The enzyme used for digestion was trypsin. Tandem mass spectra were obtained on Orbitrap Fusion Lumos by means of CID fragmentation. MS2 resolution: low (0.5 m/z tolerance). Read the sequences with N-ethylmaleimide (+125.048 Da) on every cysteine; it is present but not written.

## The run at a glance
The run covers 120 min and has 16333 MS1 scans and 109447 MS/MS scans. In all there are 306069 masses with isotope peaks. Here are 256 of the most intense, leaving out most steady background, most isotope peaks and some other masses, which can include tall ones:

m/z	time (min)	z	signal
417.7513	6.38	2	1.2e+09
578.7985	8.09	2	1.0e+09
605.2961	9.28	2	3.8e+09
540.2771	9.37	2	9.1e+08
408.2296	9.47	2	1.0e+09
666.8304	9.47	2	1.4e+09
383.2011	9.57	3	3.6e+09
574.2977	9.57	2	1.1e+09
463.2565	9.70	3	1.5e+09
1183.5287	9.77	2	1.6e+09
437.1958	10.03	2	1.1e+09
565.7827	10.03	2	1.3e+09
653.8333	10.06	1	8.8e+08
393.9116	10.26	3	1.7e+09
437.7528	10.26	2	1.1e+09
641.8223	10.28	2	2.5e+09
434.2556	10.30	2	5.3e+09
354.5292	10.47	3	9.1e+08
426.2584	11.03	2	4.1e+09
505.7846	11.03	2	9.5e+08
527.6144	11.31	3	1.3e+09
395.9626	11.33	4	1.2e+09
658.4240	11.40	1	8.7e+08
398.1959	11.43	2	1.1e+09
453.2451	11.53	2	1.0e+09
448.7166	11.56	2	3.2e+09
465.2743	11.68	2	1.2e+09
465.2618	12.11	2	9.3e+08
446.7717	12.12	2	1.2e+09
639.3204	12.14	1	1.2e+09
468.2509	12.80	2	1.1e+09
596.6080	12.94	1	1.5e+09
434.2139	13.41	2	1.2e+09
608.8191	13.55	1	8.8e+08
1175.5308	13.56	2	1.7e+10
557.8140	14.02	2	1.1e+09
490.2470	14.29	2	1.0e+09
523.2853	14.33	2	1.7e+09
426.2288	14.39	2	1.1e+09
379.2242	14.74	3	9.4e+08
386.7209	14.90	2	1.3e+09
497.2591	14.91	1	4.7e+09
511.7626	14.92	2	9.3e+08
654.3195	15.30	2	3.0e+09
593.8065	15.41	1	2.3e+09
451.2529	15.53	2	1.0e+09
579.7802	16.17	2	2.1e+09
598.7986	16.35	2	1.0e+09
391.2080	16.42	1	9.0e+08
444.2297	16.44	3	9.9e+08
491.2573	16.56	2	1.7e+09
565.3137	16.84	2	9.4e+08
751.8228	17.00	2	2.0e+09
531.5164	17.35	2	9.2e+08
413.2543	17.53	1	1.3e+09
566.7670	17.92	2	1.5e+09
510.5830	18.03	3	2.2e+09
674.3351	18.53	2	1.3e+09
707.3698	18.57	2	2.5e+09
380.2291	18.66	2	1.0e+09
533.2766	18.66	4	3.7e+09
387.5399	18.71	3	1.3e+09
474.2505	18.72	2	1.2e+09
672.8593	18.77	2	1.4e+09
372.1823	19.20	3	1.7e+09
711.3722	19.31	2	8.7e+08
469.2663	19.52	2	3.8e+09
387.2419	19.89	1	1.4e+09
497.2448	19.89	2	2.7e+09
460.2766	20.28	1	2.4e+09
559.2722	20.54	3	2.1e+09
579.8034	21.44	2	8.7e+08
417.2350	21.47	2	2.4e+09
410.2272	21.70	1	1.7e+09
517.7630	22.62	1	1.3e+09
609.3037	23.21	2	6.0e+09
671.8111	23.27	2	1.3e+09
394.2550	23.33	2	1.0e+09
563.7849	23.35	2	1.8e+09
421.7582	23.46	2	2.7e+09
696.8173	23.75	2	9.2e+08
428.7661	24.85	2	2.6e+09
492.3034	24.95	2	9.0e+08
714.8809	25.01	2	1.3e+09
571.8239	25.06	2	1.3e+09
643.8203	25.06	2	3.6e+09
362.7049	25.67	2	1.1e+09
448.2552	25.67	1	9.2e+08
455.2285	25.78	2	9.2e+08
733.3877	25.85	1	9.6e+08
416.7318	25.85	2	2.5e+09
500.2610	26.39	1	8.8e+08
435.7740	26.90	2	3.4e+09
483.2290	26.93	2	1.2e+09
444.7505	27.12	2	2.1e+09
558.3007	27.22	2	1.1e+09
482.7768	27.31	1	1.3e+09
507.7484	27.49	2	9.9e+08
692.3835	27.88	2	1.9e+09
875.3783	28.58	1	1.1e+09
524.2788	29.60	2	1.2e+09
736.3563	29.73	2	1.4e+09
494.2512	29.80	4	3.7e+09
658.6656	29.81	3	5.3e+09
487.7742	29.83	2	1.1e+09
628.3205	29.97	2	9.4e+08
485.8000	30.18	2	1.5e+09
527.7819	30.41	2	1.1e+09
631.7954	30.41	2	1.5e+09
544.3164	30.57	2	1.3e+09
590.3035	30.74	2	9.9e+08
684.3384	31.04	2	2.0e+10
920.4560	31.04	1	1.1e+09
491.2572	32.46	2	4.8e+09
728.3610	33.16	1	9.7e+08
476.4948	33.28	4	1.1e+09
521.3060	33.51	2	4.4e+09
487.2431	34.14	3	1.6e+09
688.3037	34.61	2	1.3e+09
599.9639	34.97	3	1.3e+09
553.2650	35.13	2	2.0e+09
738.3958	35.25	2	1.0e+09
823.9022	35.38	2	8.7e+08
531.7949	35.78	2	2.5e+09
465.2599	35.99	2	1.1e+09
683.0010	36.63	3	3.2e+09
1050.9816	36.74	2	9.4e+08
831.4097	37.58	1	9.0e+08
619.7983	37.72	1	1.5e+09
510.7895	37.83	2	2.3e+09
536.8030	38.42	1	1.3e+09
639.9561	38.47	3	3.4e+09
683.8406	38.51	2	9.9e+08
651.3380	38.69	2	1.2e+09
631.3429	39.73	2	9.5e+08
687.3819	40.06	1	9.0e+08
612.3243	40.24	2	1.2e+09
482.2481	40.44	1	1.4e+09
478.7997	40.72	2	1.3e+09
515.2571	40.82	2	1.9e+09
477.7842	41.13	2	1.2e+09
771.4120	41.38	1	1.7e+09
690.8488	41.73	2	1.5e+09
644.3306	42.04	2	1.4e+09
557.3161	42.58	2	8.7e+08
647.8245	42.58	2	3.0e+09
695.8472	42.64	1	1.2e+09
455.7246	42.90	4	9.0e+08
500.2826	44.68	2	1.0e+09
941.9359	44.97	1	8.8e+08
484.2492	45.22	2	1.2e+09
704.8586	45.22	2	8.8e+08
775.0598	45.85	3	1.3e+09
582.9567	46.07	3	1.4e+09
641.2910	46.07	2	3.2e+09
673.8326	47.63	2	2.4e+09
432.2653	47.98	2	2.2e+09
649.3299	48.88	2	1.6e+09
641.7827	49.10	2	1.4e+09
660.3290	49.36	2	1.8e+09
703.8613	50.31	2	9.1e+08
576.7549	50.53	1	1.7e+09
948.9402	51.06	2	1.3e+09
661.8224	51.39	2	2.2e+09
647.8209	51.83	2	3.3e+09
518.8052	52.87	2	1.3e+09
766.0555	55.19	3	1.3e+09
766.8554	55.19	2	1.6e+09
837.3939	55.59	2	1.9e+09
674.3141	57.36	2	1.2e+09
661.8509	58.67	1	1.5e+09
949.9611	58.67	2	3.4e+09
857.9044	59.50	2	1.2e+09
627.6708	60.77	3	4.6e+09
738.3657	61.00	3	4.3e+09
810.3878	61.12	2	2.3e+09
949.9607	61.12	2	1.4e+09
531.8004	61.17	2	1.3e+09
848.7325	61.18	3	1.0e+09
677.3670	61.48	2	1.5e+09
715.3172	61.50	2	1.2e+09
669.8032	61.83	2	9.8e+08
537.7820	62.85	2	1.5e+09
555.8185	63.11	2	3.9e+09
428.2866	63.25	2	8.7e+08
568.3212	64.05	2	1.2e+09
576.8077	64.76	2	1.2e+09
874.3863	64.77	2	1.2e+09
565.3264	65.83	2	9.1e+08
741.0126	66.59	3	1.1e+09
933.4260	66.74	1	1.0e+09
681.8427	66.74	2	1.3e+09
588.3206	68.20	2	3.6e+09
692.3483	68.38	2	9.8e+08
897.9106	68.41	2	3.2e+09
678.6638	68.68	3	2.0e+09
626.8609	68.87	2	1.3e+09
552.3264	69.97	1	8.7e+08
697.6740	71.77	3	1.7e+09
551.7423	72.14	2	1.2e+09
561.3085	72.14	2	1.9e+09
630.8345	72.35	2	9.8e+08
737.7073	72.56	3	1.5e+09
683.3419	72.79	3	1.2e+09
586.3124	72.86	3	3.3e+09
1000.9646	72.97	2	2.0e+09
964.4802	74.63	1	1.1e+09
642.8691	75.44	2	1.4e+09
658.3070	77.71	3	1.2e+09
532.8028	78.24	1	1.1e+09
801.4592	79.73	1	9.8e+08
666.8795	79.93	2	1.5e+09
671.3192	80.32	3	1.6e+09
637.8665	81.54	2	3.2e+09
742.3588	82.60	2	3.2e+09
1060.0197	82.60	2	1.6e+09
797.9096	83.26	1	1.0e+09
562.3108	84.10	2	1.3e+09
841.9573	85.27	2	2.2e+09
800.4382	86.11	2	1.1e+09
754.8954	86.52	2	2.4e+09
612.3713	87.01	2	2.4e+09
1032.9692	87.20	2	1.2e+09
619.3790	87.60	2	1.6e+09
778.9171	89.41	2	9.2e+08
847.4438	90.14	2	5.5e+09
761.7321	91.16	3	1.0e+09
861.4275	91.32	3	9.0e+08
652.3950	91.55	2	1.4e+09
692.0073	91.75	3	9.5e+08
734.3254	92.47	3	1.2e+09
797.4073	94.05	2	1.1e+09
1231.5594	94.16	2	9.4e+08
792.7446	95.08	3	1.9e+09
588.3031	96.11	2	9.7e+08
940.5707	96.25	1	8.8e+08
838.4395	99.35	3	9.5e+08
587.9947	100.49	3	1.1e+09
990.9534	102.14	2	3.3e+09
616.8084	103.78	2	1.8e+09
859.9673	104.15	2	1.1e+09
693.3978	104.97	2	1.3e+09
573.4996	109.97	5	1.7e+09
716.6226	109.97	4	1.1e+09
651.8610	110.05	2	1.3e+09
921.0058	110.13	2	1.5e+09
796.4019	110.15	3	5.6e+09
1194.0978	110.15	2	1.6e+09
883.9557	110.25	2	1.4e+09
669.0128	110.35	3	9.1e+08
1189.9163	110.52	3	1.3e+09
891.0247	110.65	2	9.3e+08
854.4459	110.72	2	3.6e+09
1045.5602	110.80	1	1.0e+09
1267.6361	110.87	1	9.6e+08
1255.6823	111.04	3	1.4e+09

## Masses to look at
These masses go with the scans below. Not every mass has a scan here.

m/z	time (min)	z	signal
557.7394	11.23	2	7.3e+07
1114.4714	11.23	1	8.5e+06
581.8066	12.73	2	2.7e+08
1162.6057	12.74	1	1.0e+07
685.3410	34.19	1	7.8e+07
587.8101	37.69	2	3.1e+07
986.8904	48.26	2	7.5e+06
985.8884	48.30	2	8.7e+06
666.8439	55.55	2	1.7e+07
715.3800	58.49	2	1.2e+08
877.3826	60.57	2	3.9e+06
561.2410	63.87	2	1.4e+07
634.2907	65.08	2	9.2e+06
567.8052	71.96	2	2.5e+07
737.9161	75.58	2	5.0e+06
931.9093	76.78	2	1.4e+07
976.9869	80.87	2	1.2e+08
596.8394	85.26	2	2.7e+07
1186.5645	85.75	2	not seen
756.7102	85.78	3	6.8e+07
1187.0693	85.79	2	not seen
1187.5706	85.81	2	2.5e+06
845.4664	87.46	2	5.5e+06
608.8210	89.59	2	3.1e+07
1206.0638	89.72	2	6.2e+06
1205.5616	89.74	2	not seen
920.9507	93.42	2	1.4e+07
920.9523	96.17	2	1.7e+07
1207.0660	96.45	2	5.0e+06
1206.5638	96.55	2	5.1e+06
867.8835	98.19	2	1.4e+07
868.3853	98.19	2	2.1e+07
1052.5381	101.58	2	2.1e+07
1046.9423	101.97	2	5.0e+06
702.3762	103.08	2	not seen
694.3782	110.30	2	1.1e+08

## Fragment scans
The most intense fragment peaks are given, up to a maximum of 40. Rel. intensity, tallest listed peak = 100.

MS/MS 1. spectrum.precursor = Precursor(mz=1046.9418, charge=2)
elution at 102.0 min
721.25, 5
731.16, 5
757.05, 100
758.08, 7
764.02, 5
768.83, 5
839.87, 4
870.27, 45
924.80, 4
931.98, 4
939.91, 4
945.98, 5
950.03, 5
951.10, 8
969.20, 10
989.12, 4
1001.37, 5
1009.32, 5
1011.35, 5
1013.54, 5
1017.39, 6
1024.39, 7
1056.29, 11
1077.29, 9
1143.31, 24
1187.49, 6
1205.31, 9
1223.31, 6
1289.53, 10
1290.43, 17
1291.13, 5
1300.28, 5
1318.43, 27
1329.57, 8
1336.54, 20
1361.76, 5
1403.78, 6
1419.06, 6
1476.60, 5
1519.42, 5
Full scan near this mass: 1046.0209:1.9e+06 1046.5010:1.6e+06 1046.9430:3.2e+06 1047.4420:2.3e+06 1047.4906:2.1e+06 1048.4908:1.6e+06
Ions assigned:
757.05 y6
870.27 y7
969.20 y8
1056.29 y9
1143.31 y10
1329.57 y12
764.02 b5
950.03 b7
1223.31 b10
1336.54 b11
931.98 b7-18
1205.31 b10-18
1318.43 b11-18
758.08 y6 iso1
Interpretation: SCGCYSVSSVLPGCAER
Match confidence: fairly confident

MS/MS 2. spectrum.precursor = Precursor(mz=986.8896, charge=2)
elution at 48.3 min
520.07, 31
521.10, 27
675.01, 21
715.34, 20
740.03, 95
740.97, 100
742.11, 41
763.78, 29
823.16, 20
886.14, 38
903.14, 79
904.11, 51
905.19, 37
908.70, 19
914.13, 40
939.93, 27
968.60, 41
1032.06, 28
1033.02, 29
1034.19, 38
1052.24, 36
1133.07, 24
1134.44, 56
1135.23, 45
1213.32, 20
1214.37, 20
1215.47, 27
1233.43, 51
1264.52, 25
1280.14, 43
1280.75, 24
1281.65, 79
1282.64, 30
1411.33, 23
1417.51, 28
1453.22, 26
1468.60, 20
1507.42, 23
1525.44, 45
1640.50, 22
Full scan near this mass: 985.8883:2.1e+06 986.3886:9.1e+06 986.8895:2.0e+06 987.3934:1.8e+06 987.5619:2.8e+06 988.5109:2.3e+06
Ions assigned:
520.07 y4
740.03 y6
903.14 y7
1032.06 y8
1133.07 y9
1280.14 y10
914.13 y16^2
1213.32 b12-18
904.11 y7 iso1
Interpretation: SGGMDGGEFTEYGYTDER isolated at M+2
Match confidence: fairly confident

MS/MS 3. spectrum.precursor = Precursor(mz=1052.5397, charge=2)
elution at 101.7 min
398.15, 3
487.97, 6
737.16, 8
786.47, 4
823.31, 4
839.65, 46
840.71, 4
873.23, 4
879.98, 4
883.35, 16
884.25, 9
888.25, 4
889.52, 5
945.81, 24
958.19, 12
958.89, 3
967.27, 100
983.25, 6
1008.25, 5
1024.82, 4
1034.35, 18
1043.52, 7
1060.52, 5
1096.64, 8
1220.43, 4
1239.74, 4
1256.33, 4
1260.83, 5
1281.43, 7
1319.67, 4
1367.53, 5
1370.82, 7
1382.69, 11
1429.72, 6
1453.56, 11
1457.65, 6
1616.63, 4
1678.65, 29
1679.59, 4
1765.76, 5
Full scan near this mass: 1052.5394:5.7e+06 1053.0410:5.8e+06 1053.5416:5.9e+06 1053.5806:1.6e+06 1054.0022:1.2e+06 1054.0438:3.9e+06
Ions assigned:
737.16 y7
884.25 y8
983.25 y9
1281.43 y12
1382.69 y13
1453.56 y14
1678.65 y17
839.65 y17^2
1765.76 y18
883.35 y18^2
967.27 y20^2
823.31 b10
1008.25 b12
1220.43 b14
1367.53 b15
958.19 y20-18^2
398.15 a5
1043.52 prec-18^2
1679.59 y17 iso1
Interpretation: GLPASPGAATGQIVFFADDAAK
Match confidence: confident

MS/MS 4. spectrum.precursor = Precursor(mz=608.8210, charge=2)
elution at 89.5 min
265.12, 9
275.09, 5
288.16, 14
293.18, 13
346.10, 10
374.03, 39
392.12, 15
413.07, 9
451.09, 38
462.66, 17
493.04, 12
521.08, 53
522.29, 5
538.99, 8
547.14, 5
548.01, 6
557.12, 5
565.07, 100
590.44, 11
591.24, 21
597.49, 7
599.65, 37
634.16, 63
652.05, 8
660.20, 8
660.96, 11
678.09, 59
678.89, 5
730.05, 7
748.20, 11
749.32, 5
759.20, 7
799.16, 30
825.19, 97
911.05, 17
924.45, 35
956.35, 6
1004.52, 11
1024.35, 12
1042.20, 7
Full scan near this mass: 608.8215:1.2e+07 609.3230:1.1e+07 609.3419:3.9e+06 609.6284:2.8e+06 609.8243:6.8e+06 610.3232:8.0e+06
Ions assigned:
288.16 y2
451.09 y3
565.07 y4
678.09 y5
825.19 y6
413.07 y6^2
924.45 y7
462.66 y7^2
293.18 b2
392.12 b3
538.99 b4
652.05 b5
1042.20 b8
547.14 y4-18
660.20 y5-18
275.09 b2-18
374.03 b3-18
521.08 b4-18
634.16 b5-18
748.20 b6-18
1024.35 b8-18
265.12 a2
599.65 prec-18^2
678.89 y5 iso1
Interpretation: EYVFLNYLR
Match confidence: confident

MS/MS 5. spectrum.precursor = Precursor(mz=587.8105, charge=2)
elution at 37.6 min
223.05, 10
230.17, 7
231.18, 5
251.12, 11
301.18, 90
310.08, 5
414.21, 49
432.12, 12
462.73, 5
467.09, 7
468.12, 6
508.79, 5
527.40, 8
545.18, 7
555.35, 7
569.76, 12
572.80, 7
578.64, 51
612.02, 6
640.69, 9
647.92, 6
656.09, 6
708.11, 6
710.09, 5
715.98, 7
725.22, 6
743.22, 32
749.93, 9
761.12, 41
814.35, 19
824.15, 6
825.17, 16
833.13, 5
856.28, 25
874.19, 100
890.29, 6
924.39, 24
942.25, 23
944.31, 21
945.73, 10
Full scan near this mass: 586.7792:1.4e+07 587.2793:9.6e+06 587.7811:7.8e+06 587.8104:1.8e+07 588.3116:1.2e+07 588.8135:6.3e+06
Ions assigned:
301.18 y3
414.21 y4
527.40 y5
743.22 y7
814.35 y8
945.73 y9
508.79 y10^2
230.17 b3
432.12 b5
761.12 b8
874.19 b9
725.22 y7-18
856.28 b9-18
578.64 prec-18^2
Interpretation: SAAMASEILPGK
Match confidence: confident

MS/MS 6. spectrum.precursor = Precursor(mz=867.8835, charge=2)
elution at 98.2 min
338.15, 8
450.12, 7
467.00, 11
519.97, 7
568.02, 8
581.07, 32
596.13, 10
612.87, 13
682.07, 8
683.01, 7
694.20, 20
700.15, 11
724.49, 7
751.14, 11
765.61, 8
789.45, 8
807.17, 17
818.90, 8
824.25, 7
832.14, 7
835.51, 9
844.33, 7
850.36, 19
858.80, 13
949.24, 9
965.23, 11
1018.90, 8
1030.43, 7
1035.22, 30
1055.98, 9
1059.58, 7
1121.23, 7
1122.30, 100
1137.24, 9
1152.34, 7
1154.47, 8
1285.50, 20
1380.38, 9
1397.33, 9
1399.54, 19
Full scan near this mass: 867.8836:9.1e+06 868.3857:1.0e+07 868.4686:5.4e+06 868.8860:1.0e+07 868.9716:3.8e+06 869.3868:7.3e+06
Ions assigned:
338.15 y2
467.00 y3
581.07 y4
694.20 y5
807.17 y6
1035.22 y7
1122.30 y8
1285.50 y9
1399.54 y10
765.61 y11^2
612.87 b5
700.15 b6
1154.47 b9
1397.33 b11
596.13 b5-17
682.07 b6-18
1137.24 b9-17
1380.38 b11-17
858.80 prec-18^2
Interpretation: FGMNYSCLLNEYR
Match confidence: confident

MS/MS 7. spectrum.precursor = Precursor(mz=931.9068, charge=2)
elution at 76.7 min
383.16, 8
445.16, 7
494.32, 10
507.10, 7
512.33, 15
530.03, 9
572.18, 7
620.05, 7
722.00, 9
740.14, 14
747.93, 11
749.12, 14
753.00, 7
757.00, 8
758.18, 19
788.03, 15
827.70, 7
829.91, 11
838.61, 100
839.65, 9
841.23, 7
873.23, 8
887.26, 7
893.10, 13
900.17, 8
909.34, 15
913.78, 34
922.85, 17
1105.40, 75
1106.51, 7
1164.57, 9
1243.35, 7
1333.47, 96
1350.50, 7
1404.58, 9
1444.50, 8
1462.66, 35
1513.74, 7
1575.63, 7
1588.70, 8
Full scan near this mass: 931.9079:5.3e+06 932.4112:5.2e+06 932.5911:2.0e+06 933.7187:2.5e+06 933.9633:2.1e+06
Ions assigned:
507.10 y4
620.05 y5
749.12 y6
893.10 y8
1105.40 y10
1333.47 y11
1462.66 y12
1575.63 y13
788.03 y13^2
838.61 y14^2
530.03 b5
758.18 b6
1243.35 b11
841.23 b15^2
1444.50 y12-18
829.91 y14-18^2
383.16 b4-18
512.33 b5-18
740.14 b6-18
922.85 prec-18^2
1106.51 y10 iso1
Interpretation: SVTLECPDGSELSHTY
Match confidence: confident

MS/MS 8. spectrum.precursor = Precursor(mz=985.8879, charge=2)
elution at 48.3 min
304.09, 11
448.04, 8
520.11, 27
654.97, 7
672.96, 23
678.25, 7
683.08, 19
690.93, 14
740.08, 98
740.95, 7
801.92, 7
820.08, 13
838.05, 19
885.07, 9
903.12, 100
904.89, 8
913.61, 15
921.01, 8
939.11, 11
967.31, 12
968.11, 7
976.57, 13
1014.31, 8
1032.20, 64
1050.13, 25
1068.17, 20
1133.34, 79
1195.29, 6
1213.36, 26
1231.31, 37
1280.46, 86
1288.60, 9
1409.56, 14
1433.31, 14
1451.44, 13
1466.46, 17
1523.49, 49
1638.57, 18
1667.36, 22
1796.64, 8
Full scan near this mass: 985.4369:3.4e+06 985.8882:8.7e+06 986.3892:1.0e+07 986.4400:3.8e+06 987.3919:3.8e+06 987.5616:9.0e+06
Ions assigned:
304.09 y2
520.11 y4
683.08 y5
740.08 y6
903.12 y7
1032.20 y8
1133.34 y9
1280.46 y10
1409.56 y11
1466.46 y12
1523.49 y13
1638.57 y14
913.61 y16^2
448.04 b5
690.93 b8
838.05 b9
939.11 b10
1068.17 b11
1231.31 b12
1451.44 b14
1667.36 b16
1796.64 b17
1014.31 y8-18
904.89 y16-18^2
672.96 b8-18
921.01 b10-18
1050.13 b11-18
1213.36 b12-18
1433.31 b14-18
820.08 b9-18 or y14^2
885.07 y15^2 or y7-18
976.57 prec-18^2
740.95 y6 iso1
Interpretation: SGGMDGGEFTEYGYTDER
Match confidence: confident

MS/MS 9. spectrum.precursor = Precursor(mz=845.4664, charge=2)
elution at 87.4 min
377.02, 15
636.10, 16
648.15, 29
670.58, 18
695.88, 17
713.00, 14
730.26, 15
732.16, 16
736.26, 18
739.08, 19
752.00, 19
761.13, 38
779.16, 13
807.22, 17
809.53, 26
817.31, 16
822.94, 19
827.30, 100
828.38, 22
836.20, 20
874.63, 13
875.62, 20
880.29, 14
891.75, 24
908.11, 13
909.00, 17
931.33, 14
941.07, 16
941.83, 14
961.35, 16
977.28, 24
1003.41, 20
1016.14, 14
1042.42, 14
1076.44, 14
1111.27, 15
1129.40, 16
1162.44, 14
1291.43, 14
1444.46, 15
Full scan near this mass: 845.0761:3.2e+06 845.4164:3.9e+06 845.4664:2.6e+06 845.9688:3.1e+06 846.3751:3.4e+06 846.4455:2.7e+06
Ions assigned:
377.02 y3
648.15 y6
761.13 y7
961.35 y9
1162.44 y11
1291.43 y12
695.88 y13^2
1042.42 b10
1129.40 b11
836.20 prec-18^2
Interpretation: SIVVENSTVLSALTEK
Match confidence: confident

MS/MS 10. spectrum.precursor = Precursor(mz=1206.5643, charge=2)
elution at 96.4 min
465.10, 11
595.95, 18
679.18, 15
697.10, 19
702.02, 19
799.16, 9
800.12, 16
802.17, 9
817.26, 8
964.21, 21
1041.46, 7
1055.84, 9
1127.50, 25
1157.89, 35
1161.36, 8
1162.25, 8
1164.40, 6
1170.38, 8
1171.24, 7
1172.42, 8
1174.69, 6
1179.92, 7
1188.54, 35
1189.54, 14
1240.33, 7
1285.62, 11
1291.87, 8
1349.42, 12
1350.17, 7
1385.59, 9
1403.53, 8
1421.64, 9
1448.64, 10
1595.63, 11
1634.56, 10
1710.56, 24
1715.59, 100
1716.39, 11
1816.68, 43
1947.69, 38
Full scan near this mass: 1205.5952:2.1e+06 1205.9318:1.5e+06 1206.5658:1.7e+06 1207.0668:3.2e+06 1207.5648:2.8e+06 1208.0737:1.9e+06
Ions assigned:
817.26 y6
964.21 y7
1127.50 y8
1240.33 y9
1403.53 y10
1715.59 y13
1816.68 y14
1947.69 y15
465.10 b4
595.95 b5
697.10 b6
1172.42 b10
1285.62 b11
1448.64 b12
1595.63 b13
1710.56 b14
799.16 y6-18
800.12 y6-17
1385.59 y10-18
679.18 b6-18
702.02 y5 or y10^2
1716.39 y13 iso1
Interpretation: HDVIMTPNTYLYFDYYQTK
Match confidence: confident

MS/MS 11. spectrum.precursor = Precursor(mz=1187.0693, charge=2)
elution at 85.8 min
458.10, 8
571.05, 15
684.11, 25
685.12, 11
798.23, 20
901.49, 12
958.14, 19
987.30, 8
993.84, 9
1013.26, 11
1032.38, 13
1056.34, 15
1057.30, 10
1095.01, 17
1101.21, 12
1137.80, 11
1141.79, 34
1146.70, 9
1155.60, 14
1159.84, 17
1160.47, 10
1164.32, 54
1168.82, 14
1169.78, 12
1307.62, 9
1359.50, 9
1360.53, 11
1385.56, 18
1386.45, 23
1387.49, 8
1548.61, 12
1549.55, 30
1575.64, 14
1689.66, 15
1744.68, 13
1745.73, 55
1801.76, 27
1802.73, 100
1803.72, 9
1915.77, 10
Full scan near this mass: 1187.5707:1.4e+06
Ions assigned:
798.23 y6
1056.34 y8
1385.56 y11
1548.61 y12
1744.68 y14
1801.76 y15
901.49 y15^2
958.14 y16^2
993.84 y17^2
458.10 b5
571.05 b6
987.30 b10
684.11 y5 or y11-18^2
1057.30 y8 iso1
Interpretation: IASDAIGPVYSELEENPNYYK isolated at M+1
Match confidence: confident

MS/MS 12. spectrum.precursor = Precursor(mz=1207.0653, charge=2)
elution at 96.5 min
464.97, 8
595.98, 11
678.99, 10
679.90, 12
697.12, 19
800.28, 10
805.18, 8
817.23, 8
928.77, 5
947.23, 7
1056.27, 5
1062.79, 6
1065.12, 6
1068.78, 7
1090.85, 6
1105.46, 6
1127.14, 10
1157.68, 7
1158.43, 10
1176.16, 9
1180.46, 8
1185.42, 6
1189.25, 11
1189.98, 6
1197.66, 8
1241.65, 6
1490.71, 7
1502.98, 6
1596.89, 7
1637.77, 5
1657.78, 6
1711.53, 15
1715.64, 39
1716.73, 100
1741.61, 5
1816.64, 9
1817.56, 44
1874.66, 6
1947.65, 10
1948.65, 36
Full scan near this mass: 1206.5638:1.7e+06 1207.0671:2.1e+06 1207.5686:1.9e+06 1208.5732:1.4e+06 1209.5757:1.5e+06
Ions assigned:
817.23 y6
1127.14 y8
1715.64 y13
1816.64 y14
1947.65 y15
464.97 b4
595.98 b5
697.12 b6
800.28 y6-17
947.23 y7-17
678.99 b6-18
Interpretation: HDVIMTPNTYLYFDYYQTK isolated at M+1
Match confidence: leaning
Could also be: HDVIMTPN[+0.9840]TYLYFDYYQTK [doubtful]

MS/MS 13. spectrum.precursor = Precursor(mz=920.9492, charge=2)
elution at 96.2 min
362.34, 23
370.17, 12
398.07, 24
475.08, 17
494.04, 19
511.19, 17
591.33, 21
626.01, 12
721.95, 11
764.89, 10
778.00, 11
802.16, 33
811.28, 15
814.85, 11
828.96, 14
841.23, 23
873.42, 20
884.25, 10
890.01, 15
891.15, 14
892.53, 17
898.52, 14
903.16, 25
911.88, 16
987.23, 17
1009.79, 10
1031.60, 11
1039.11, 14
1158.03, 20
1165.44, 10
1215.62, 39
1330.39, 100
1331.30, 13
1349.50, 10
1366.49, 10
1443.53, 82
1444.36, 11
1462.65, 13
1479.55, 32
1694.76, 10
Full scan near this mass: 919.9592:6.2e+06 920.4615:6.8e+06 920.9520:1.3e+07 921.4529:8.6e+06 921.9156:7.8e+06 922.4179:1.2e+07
Ions assigned:
475.08 y4
802.16 y6
873.42 y7
987.23 y8
1215.62 y9
1330.39 y10
1443.53 y11
828.96 y13^2
398.07 b4
511.19 b5
626.01 b6
1039.11 b9
1366.49 b11
1479.55 b12
1694.76 b14
1349.50 b11-17
1462.65 b12-17
370.17 a4
494.04 b5-17 or y8^2
911.88 prec-18^2
1331.30 y10 iso1
1444.36 y11 iso1
Interpretation: LANVIDCNACVINTK
Match confidence: confident

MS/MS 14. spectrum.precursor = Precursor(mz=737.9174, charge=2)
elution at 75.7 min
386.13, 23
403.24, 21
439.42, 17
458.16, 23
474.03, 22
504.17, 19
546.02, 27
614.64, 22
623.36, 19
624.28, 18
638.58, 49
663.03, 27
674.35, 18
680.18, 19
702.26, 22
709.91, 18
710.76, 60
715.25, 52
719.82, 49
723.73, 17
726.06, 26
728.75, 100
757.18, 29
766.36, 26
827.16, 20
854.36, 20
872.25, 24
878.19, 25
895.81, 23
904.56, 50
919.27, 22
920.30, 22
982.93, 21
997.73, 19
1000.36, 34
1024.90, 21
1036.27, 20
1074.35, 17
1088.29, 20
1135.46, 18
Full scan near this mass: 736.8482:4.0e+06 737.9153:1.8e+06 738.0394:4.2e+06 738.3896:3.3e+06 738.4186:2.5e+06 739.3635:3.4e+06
Ions assigned:
458.16 y4
872.25 y8
1000.36 y9
638.58 y11^2
904.56 b8
1088.29 b10
854.36 y8-18
757.18 y7 or b7-18
728.75 prec-18^2
Interpretation: VVYLQDGEIAVIR
Match confidence: tentative

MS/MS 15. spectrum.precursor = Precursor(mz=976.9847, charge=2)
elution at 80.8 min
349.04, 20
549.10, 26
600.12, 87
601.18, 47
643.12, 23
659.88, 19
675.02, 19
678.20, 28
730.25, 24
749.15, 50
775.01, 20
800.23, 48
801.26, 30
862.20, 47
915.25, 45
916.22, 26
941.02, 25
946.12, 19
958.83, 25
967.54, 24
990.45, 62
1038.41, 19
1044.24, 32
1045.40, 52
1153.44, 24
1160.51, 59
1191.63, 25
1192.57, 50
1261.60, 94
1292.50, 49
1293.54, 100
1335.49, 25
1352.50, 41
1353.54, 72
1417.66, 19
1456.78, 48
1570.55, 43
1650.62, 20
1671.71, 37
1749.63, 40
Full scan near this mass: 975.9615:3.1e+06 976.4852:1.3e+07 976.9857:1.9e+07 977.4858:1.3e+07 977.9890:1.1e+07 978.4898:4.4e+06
Ions assigned:
349.04 y3
549.10 y5
678.20 y6
749.15 y7
862.20 y8
990.45 y9
1160.51 y11
1261.60 y12
1417.66 y14
675.02 b6-17
775.01 b7-18
946.12 b9-17
Interpretation: EYNEGVTGLQIAESISSR
Match confidence: confident

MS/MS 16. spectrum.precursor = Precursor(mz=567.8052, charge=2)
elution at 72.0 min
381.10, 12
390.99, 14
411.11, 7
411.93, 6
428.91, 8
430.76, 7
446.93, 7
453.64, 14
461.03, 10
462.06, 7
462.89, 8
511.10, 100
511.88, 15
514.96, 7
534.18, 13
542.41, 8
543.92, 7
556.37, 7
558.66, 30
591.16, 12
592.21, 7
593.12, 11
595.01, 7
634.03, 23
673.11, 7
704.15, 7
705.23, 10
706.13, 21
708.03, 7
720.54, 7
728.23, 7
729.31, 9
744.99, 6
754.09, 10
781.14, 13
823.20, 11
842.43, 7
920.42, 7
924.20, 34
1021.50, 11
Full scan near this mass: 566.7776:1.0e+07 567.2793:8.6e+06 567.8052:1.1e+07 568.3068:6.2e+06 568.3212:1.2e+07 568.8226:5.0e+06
Ions assigned:
381.10 y3
595.01 y5
823.20 y7
924.20 y8
1021.50 y9
511.10 y9^2
754.09 b7
453.64 y8-18^2
558.66 prec-18^2
Interpretation: LPTDLVDSFK
Match confidence: confident

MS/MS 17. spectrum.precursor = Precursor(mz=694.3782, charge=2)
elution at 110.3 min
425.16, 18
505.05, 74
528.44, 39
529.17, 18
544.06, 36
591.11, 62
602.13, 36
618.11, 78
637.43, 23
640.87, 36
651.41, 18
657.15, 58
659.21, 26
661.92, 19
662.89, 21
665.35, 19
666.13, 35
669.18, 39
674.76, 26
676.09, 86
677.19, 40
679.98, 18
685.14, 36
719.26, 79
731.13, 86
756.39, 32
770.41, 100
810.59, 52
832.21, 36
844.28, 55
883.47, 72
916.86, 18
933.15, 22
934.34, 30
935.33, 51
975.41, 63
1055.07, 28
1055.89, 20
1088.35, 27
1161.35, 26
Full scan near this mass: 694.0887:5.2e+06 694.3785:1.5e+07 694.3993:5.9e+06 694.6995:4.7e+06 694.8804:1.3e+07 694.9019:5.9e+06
Ions assigned:
505.05 y4
618.11 y5
731.13 y6
844.28 y7
975.41 y8
1088.35 y9
659.21 y11^2
544.06 b5
657.15 b6
770.41 b7
883.47 b8
685.14 prec-18^2
Interpretation: ADIIMILINDEK
Match confidence: confident

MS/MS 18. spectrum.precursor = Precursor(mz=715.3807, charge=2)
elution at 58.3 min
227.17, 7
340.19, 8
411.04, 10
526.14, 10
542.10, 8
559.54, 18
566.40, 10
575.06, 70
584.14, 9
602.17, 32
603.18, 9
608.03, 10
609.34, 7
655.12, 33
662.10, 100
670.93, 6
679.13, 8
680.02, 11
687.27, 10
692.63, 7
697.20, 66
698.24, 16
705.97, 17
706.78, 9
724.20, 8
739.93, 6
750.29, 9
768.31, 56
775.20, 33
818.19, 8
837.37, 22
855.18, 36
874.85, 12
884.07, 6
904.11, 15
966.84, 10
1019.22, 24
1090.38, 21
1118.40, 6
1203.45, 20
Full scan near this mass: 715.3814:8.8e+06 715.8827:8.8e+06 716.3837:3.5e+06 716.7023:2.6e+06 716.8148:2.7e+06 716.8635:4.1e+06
Ions assigned:
575.06 y5
662.10 y6
775.20 y7
904.11 y8
1019.22 y9
1090.38 y10
1203.45 y11
602.17 y11^2
227.17 b2
340.19 b3
411.04 b4
526.14 b5
655.12 b6
768.31 b7
855.18 b8
750.29 b7-18
837.37 b8-18
705.97 prec-18^2
Interpretation: IILADEISPDTSR
Match confidence: confident

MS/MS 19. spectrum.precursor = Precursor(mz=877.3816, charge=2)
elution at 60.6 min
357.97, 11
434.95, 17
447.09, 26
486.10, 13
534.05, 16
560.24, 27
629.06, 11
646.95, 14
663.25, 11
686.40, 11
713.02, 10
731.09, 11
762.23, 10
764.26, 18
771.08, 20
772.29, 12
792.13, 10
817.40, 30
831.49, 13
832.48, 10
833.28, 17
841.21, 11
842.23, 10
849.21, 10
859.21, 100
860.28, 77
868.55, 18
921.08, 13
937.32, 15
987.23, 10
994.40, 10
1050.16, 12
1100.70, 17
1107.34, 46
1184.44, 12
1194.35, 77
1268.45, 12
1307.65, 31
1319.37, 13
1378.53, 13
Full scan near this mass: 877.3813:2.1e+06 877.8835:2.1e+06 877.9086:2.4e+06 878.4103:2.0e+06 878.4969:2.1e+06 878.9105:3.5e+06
Ions assigned:
434.95 y3
534.05 y4
663.25 y5
792.13 y6
921.08 y7
1050.16 y8
1107.34 y9
1194.35 y10
1307.65 y11
1378.53 y12
447.09 b4
560.24 b5
646.95 b6
833.28 b8
1319.37 b12
357.97 b3-18
629.06 b6-18
868.55 prec-18^2
Interpretation: DPYALSGEEEEVMER
Match confidence: confident

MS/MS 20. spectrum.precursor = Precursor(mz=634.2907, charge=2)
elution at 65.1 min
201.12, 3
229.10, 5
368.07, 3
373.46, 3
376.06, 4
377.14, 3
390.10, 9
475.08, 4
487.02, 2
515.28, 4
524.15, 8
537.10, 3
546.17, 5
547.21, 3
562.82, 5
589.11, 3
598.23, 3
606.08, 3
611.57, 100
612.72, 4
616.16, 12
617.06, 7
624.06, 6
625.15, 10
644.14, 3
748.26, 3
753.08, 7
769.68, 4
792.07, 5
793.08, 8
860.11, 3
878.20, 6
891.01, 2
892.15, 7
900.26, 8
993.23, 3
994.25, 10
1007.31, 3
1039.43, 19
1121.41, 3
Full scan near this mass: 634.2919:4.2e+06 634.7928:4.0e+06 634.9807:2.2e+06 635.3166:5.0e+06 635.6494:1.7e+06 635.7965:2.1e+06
Ions assigned:
390.10 y3
537.10 y4
624.06 y5
900.26 y7
524.15 y8^2
368.07 b3
644.14 b5
878.20 b7
487.02 a4
616.16 a5
625.15 prec-18^2
Interpretation: GYFFESFSQR
Match confidence: confident

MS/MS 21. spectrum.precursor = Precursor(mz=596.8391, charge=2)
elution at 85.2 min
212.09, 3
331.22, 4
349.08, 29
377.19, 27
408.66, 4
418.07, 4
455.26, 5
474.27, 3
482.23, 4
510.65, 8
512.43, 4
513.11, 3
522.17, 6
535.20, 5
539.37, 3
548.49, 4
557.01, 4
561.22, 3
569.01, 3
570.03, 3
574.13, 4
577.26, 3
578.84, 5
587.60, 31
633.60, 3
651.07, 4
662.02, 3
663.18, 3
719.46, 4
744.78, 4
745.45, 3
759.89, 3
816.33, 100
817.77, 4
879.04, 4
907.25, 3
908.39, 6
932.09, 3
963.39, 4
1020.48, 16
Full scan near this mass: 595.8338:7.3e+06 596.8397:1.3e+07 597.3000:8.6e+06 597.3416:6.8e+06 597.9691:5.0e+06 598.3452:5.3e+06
Ions assigned:
535.20 y5
719.46 y7
816.33 y8
408.66 y8^2
963.39 y9
482.23 y9^2
1020.48 y10
510.65 y10^2
561.22 y11^2
377.19 b4
474.27 b5
212.09 b3-18
349.08 a4
587.60 prec-18^2
Interpretation: ATGFPLAFVAAK
Match confidence: confident

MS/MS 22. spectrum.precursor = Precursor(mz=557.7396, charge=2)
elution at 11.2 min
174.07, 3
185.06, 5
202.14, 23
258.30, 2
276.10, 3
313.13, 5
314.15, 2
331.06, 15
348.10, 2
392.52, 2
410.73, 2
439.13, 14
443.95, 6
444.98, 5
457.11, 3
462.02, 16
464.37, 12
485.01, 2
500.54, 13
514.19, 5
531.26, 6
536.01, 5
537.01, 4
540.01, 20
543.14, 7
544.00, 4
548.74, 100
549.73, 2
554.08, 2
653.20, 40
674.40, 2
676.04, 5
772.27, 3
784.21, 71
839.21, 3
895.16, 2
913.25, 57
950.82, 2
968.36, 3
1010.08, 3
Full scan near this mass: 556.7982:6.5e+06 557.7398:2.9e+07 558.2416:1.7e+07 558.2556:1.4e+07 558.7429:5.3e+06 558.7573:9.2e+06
Ions assigned:
276.10 y2
439.13 y3
554.08 y4
653.20 y5
784.21 y6
913.25 y7
457.11 y7^2
500.54 y8^2
202.14 b2
331.06 b3
462.02 b4
676.04 b6
839.21 b7
968.36 b8
185.06 b2-17
313.13 b3-18
543.14 b5-18
174.07 a2
548.74 prec-18^2
Interpretation: NSEMVDYEK
Match confidence: confident

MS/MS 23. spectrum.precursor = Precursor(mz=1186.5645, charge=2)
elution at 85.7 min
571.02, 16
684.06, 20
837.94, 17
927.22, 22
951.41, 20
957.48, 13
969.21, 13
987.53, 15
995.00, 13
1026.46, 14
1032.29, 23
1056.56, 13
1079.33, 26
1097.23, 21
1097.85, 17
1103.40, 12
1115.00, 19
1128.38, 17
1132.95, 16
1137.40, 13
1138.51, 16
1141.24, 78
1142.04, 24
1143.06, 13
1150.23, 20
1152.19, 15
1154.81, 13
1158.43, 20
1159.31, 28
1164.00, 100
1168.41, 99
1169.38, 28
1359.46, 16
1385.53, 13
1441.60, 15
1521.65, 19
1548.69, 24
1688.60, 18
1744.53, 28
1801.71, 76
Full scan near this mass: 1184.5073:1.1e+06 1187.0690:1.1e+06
Ions assigned:
684.06 y5
927.22 y7
1385.53 y11
1548.69 y12
1744.53 y14
1801.71 y15
571.02 b6
987.53 b10
1688.60 b16
1152.19 y9-17
969.21 b10-18
1056.56 b11-18 or y8
Interpretation: IASDAIGPVYSELEENPNYYK
Match confidence: fairly confident

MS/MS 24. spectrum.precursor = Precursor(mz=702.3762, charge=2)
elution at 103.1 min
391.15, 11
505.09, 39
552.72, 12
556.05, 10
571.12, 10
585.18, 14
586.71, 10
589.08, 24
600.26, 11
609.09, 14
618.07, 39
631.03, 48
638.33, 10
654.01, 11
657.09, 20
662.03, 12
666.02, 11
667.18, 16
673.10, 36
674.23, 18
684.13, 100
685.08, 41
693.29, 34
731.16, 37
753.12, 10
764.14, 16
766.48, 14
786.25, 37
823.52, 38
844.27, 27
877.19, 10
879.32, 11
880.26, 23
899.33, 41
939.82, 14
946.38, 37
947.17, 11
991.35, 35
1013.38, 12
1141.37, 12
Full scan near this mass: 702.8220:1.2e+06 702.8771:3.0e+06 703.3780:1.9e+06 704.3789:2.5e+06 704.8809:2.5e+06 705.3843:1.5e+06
Relative to scan 17, the neutral mass is about 16.00 Da heavier. Shared peaks include scan 17's y4, y5, y6 and y7. Shifted by that mass, divided by the ion's charge: that scan's b6 to 673.10, b7 to 786.25, b8 to 899.33, y8 to 991.35, y11^2 to 667.18.
Ions assigned:
391.15 y3
505.09 y4
618.07 y5
731.16 y6
844.27 y7
991.35 y8
552.72 y9^2
609.09 y10^2
667.18 y11^2
673.10 b6
786.25 b7
899.33 b8
1013.38 b9
693.29 prec-18^2
674.23 b6 iso1
Interpretation: ADIIM[+15.9949]ILINDEK
Match confidence: confident

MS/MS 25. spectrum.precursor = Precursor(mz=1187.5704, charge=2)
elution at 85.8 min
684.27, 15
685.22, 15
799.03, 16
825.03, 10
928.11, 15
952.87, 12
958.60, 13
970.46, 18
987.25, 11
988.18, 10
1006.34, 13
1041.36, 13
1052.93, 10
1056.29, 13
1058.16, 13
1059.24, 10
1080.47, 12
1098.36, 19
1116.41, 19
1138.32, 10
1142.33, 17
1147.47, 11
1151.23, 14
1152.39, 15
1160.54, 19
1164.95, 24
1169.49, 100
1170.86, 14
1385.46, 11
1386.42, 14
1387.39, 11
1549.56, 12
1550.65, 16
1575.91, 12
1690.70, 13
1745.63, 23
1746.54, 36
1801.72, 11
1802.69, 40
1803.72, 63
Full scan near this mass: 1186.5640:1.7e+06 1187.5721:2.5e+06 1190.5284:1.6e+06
Ions assigned:
684.27 y5
1056.29 y8
1169.49 y9
1385.46 y11
1801.72 y15
Interpretation: IASDAIGPVYSELEENPNYYK isolated at M+2
Match confidence: tentative
Could also be: IASDAIGPVYSELEENPN[+0.9840]YYK isolated at M+1 [doubtful]; IASDAIGPVYSELEEN[+0.9840]PNYYK isolated at M+1 [doubtful]

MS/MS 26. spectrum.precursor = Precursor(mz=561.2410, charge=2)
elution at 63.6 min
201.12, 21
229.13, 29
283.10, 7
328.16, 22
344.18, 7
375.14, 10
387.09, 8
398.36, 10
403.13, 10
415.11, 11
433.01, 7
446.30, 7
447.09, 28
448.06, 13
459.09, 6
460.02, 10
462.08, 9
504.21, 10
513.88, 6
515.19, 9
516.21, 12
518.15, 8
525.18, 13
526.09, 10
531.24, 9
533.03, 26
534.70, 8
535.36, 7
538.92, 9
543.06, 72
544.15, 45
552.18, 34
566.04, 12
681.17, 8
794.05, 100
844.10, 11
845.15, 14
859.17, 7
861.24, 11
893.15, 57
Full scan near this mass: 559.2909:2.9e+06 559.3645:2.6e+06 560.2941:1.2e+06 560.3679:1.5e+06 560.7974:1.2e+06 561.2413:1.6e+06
Ions assigned:
403.13 y2
566.04 y3
794.05 y4
893.15 y5
447.09 y5^2
229.13 b2
328.16 b3
201.12 a2
552.18 prec-18^2
Interpretation: DLVCYCR
Match confidence: fairly confident

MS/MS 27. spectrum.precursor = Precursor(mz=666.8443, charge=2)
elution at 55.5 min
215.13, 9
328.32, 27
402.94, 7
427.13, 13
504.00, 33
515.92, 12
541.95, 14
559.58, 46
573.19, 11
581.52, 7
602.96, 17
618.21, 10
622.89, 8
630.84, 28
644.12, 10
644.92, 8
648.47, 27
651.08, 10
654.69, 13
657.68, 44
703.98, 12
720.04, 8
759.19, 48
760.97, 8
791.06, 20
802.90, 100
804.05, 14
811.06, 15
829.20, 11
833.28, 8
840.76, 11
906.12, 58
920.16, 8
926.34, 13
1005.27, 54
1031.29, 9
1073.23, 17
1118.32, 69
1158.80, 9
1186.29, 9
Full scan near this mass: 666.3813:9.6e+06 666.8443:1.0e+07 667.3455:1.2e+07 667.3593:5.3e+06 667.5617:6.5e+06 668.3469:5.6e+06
Ions assigned:
402.94 y2
504.00 y3
602.96 y4
703.98 y5
791.06 y6
906.12 y7
1005.27 y8
1118.32 y9
559.58 y9^2
215.13 b2
427.13 b4
541.95 b5
829.20 b8
657.68 prec-18^2
Interpretation: TIIVDSTVTCR
Match confidence: confident

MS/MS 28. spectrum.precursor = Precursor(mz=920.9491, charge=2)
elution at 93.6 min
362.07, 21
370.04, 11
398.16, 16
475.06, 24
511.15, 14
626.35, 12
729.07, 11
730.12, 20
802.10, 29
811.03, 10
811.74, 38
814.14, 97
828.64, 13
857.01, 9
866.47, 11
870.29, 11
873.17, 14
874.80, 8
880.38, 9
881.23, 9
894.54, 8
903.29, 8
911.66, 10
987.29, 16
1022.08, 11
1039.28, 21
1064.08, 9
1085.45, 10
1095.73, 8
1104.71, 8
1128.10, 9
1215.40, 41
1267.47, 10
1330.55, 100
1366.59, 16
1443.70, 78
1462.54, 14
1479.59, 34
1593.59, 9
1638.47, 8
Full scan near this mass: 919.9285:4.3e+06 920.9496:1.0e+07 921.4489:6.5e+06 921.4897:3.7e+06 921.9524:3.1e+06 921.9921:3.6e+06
Same precursor as scan 13, but 3 min earlier. The peaks in common include scan 13's y4, y6, y7, y8, y9, y10, y11 and y13^2.
Ions assigned:
362.07 y3
475.06 y4
802.10 y6
873.17 y7
987.29 y8
1215.40 y9
1330.55 y10
1443.70 y11
828.64 y13^2
398.16 b4
511.15 b5
626.35 b6
1039.28 b9
1267.47 b10
1366.59 b11
1479.59 b12
1593.59 b13
1462.54 b12-17
370.04 a4
911.66 prec-18^2
Interpretation: LANVIDCNACVINTK
Match confidence: confident

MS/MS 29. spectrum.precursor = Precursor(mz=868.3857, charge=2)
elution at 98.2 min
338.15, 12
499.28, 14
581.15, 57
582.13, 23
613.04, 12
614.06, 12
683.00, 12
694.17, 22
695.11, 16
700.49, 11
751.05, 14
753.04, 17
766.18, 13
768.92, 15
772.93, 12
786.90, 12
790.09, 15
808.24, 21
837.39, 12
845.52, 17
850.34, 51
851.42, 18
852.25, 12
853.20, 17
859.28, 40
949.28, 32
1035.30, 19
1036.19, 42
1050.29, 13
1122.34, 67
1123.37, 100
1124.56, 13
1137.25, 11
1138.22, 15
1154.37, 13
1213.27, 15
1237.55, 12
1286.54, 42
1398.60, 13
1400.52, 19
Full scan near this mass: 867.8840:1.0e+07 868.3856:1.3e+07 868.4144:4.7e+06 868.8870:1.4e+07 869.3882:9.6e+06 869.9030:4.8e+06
Ions assigned:
338.15 y2
581.15 y4
694.17 y5
1035.30 y7
1122.34 y8
700.49 y10^2
766.18 y11^2
613.04 b5
1154.37 b9
683.00 b6-17
1137.25 b9-17
859.28 prec-18^2
582.13 y4 iso1
Interpretation: FGMNYSCLLNEYR isolated at M+1
Match confidence: tentative
Could also be: FGMNYSCLLN[+0.9840]EYR [tentative]

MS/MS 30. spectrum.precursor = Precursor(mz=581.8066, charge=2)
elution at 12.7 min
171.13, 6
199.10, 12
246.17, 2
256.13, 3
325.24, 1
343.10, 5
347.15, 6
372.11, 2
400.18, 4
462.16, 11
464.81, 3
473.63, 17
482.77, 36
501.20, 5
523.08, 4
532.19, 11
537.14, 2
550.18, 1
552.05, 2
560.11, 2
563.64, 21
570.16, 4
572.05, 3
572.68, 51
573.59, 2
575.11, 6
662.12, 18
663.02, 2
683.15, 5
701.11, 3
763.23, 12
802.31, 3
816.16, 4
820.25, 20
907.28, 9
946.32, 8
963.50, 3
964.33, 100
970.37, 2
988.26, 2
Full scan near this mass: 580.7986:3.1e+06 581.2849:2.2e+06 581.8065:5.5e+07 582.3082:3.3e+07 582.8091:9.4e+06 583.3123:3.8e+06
Ions assigned:
246.17 y2
347.15 y3
462.16 y4
575.11 y5
662.12 y6
763.23 y7
820.25 y8
907.28 y9
964.33 y10
482.77 y10^2
532.19 y11^2
199.10 b2
256.13 b3
343.10 b4
400.18 b5
501.20 b6
701.11 b8
816.16 b9
988.26 b11
802.31 y8-18
946.32 y10-18
473.63 y10-18^2
570.16 b7-18
683.15 b8-18
970.37 b11-18
171.13 a2
560.11 a7
572.68 prec-18^2
663.02 y6 iso1
Interpretation: VVGSGTSLDTAR
Match confidence: confident

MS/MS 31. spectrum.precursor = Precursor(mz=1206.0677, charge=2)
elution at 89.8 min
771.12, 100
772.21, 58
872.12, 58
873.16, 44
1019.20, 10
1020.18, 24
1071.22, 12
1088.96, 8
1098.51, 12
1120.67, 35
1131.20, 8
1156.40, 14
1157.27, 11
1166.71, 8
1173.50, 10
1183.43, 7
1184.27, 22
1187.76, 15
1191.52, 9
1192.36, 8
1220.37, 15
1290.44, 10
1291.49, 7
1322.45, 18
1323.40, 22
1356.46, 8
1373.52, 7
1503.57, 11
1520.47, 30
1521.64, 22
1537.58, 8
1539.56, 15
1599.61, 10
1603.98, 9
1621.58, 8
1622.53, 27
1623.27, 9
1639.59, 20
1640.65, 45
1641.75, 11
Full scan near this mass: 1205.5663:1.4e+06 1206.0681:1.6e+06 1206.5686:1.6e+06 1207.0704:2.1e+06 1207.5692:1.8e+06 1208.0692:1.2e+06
Ions assigned:
771.12 y7
872.12 y8
1019.20 y9
1120.67 y10
1191.52 y11
1322.45 y12
1290.44 b13
1639.59 b16
1173.50 y11-18
1373.52 b14-18
1520.47 b15-18
1621.58 b16-18
772.21 y7 iso1
1192.36 y11 iso1
1291.49 b13 iso1
1521.64 b15-18 iso1
Interpretation: AADTEVSEATLMATFTPGQDAQR isolated at M+1
Match confidence: fairly confident

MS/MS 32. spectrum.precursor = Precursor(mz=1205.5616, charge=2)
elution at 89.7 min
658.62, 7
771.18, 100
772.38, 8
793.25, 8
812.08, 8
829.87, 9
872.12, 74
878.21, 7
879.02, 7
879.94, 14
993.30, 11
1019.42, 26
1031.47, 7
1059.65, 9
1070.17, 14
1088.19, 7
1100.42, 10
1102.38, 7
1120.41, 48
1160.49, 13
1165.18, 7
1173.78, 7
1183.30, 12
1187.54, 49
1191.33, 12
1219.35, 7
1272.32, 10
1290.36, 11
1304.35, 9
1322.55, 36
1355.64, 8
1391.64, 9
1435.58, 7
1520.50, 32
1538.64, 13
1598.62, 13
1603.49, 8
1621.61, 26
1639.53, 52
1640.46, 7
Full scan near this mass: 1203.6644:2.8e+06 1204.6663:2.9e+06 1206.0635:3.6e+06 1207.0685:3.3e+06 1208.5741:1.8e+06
Ions assigned:
771.18 y7
872.12 y8
1019.42 y9
1120.41 y10
1191.33 y11
1322.55 y12
1435.58 y13
1088.19 b11
1219.35 b12
1290.36 b13
1391.64 b14
1538.64 b15
1639.53 b16
1102.38 y10-18
1304.35 y12-18
1070.17 b11-18
1272.32 b13-18
1520.50 b15-18
1621.61 b16-18
772.38 y7 iso1
1640.46 b16 iso1
Interpretation: AADTEVSEATLMATFTPGQDAQR
Match confidence: fairly confident

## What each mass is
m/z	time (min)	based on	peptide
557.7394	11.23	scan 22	NSEMVDYEK
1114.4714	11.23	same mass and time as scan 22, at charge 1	NSEMVDYEK
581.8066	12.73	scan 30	VVGSGTSLDTAR
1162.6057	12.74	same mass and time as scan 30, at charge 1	VVGSGTSLDTAR
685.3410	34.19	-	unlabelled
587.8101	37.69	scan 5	SAAMASEILPGK
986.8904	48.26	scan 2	SGGMDGGEFTEYGYTDER isolated at M+2
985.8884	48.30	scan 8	SGGMDGGEFTEYGYTDER
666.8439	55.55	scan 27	TIIVDSTVTCR
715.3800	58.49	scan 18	IILADEISPDTSR
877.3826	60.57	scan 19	DPYALSGEEEEVMER
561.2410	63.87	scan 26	DLVCYCR
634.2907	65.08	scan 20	GYFFESFSQR
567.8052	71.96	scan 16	LPTDLVDSFK
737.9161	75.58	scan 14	VVYLQDGEIAVIR (uncertain)
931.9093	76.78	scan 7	SVTLECPDGSELSHTY
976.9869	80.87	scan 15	EYNEGVTGLQIAESISSR
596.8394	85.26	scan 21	ATGFPLAFVAAK
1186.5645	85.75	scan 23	IASDAIGPVYSELEENPNYYK
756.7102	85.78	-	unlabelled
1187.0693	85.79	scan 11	IASDAIGPVYSELEENPNYYK isolated at M+1
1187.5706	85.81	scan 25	IASDAIGPVYSELEENPNYYK isolated at M+2 (only a guess)
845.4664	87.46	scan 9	SIVVENSTVLSALTEK
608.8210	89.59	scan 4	EYVFLNYLR
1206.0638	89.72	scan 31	AADTEVSEATLMATFTPGQDAQR isolated at M+1
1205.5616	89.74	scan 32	AADTEVSEATLMATFTPGQDAQR
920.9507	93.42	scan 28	LANVIDCNACVINTK
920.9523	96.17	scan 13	LANVIDCNACVINTK
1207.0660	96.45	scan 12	HDVIMTPNTYLYFDYYQTK isolated at M+1 (uncertain)
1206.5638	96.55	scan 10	HDVIMTPNTYLYFDYYQTK
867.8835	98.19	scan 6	FGMNYSCLLNEYR
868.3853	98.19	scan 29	FGMNYSCLLNEYR isolated at M+1 (uncertain)
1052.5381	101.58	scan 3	GLPASPGAATGQIVFFADDAAK
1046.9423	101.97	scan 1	SCGCYSVSSVLPGCAER
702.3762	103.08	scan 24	ADIIM[+15.9949]ILINDEK
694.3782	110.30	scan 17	ADIIMILINDEK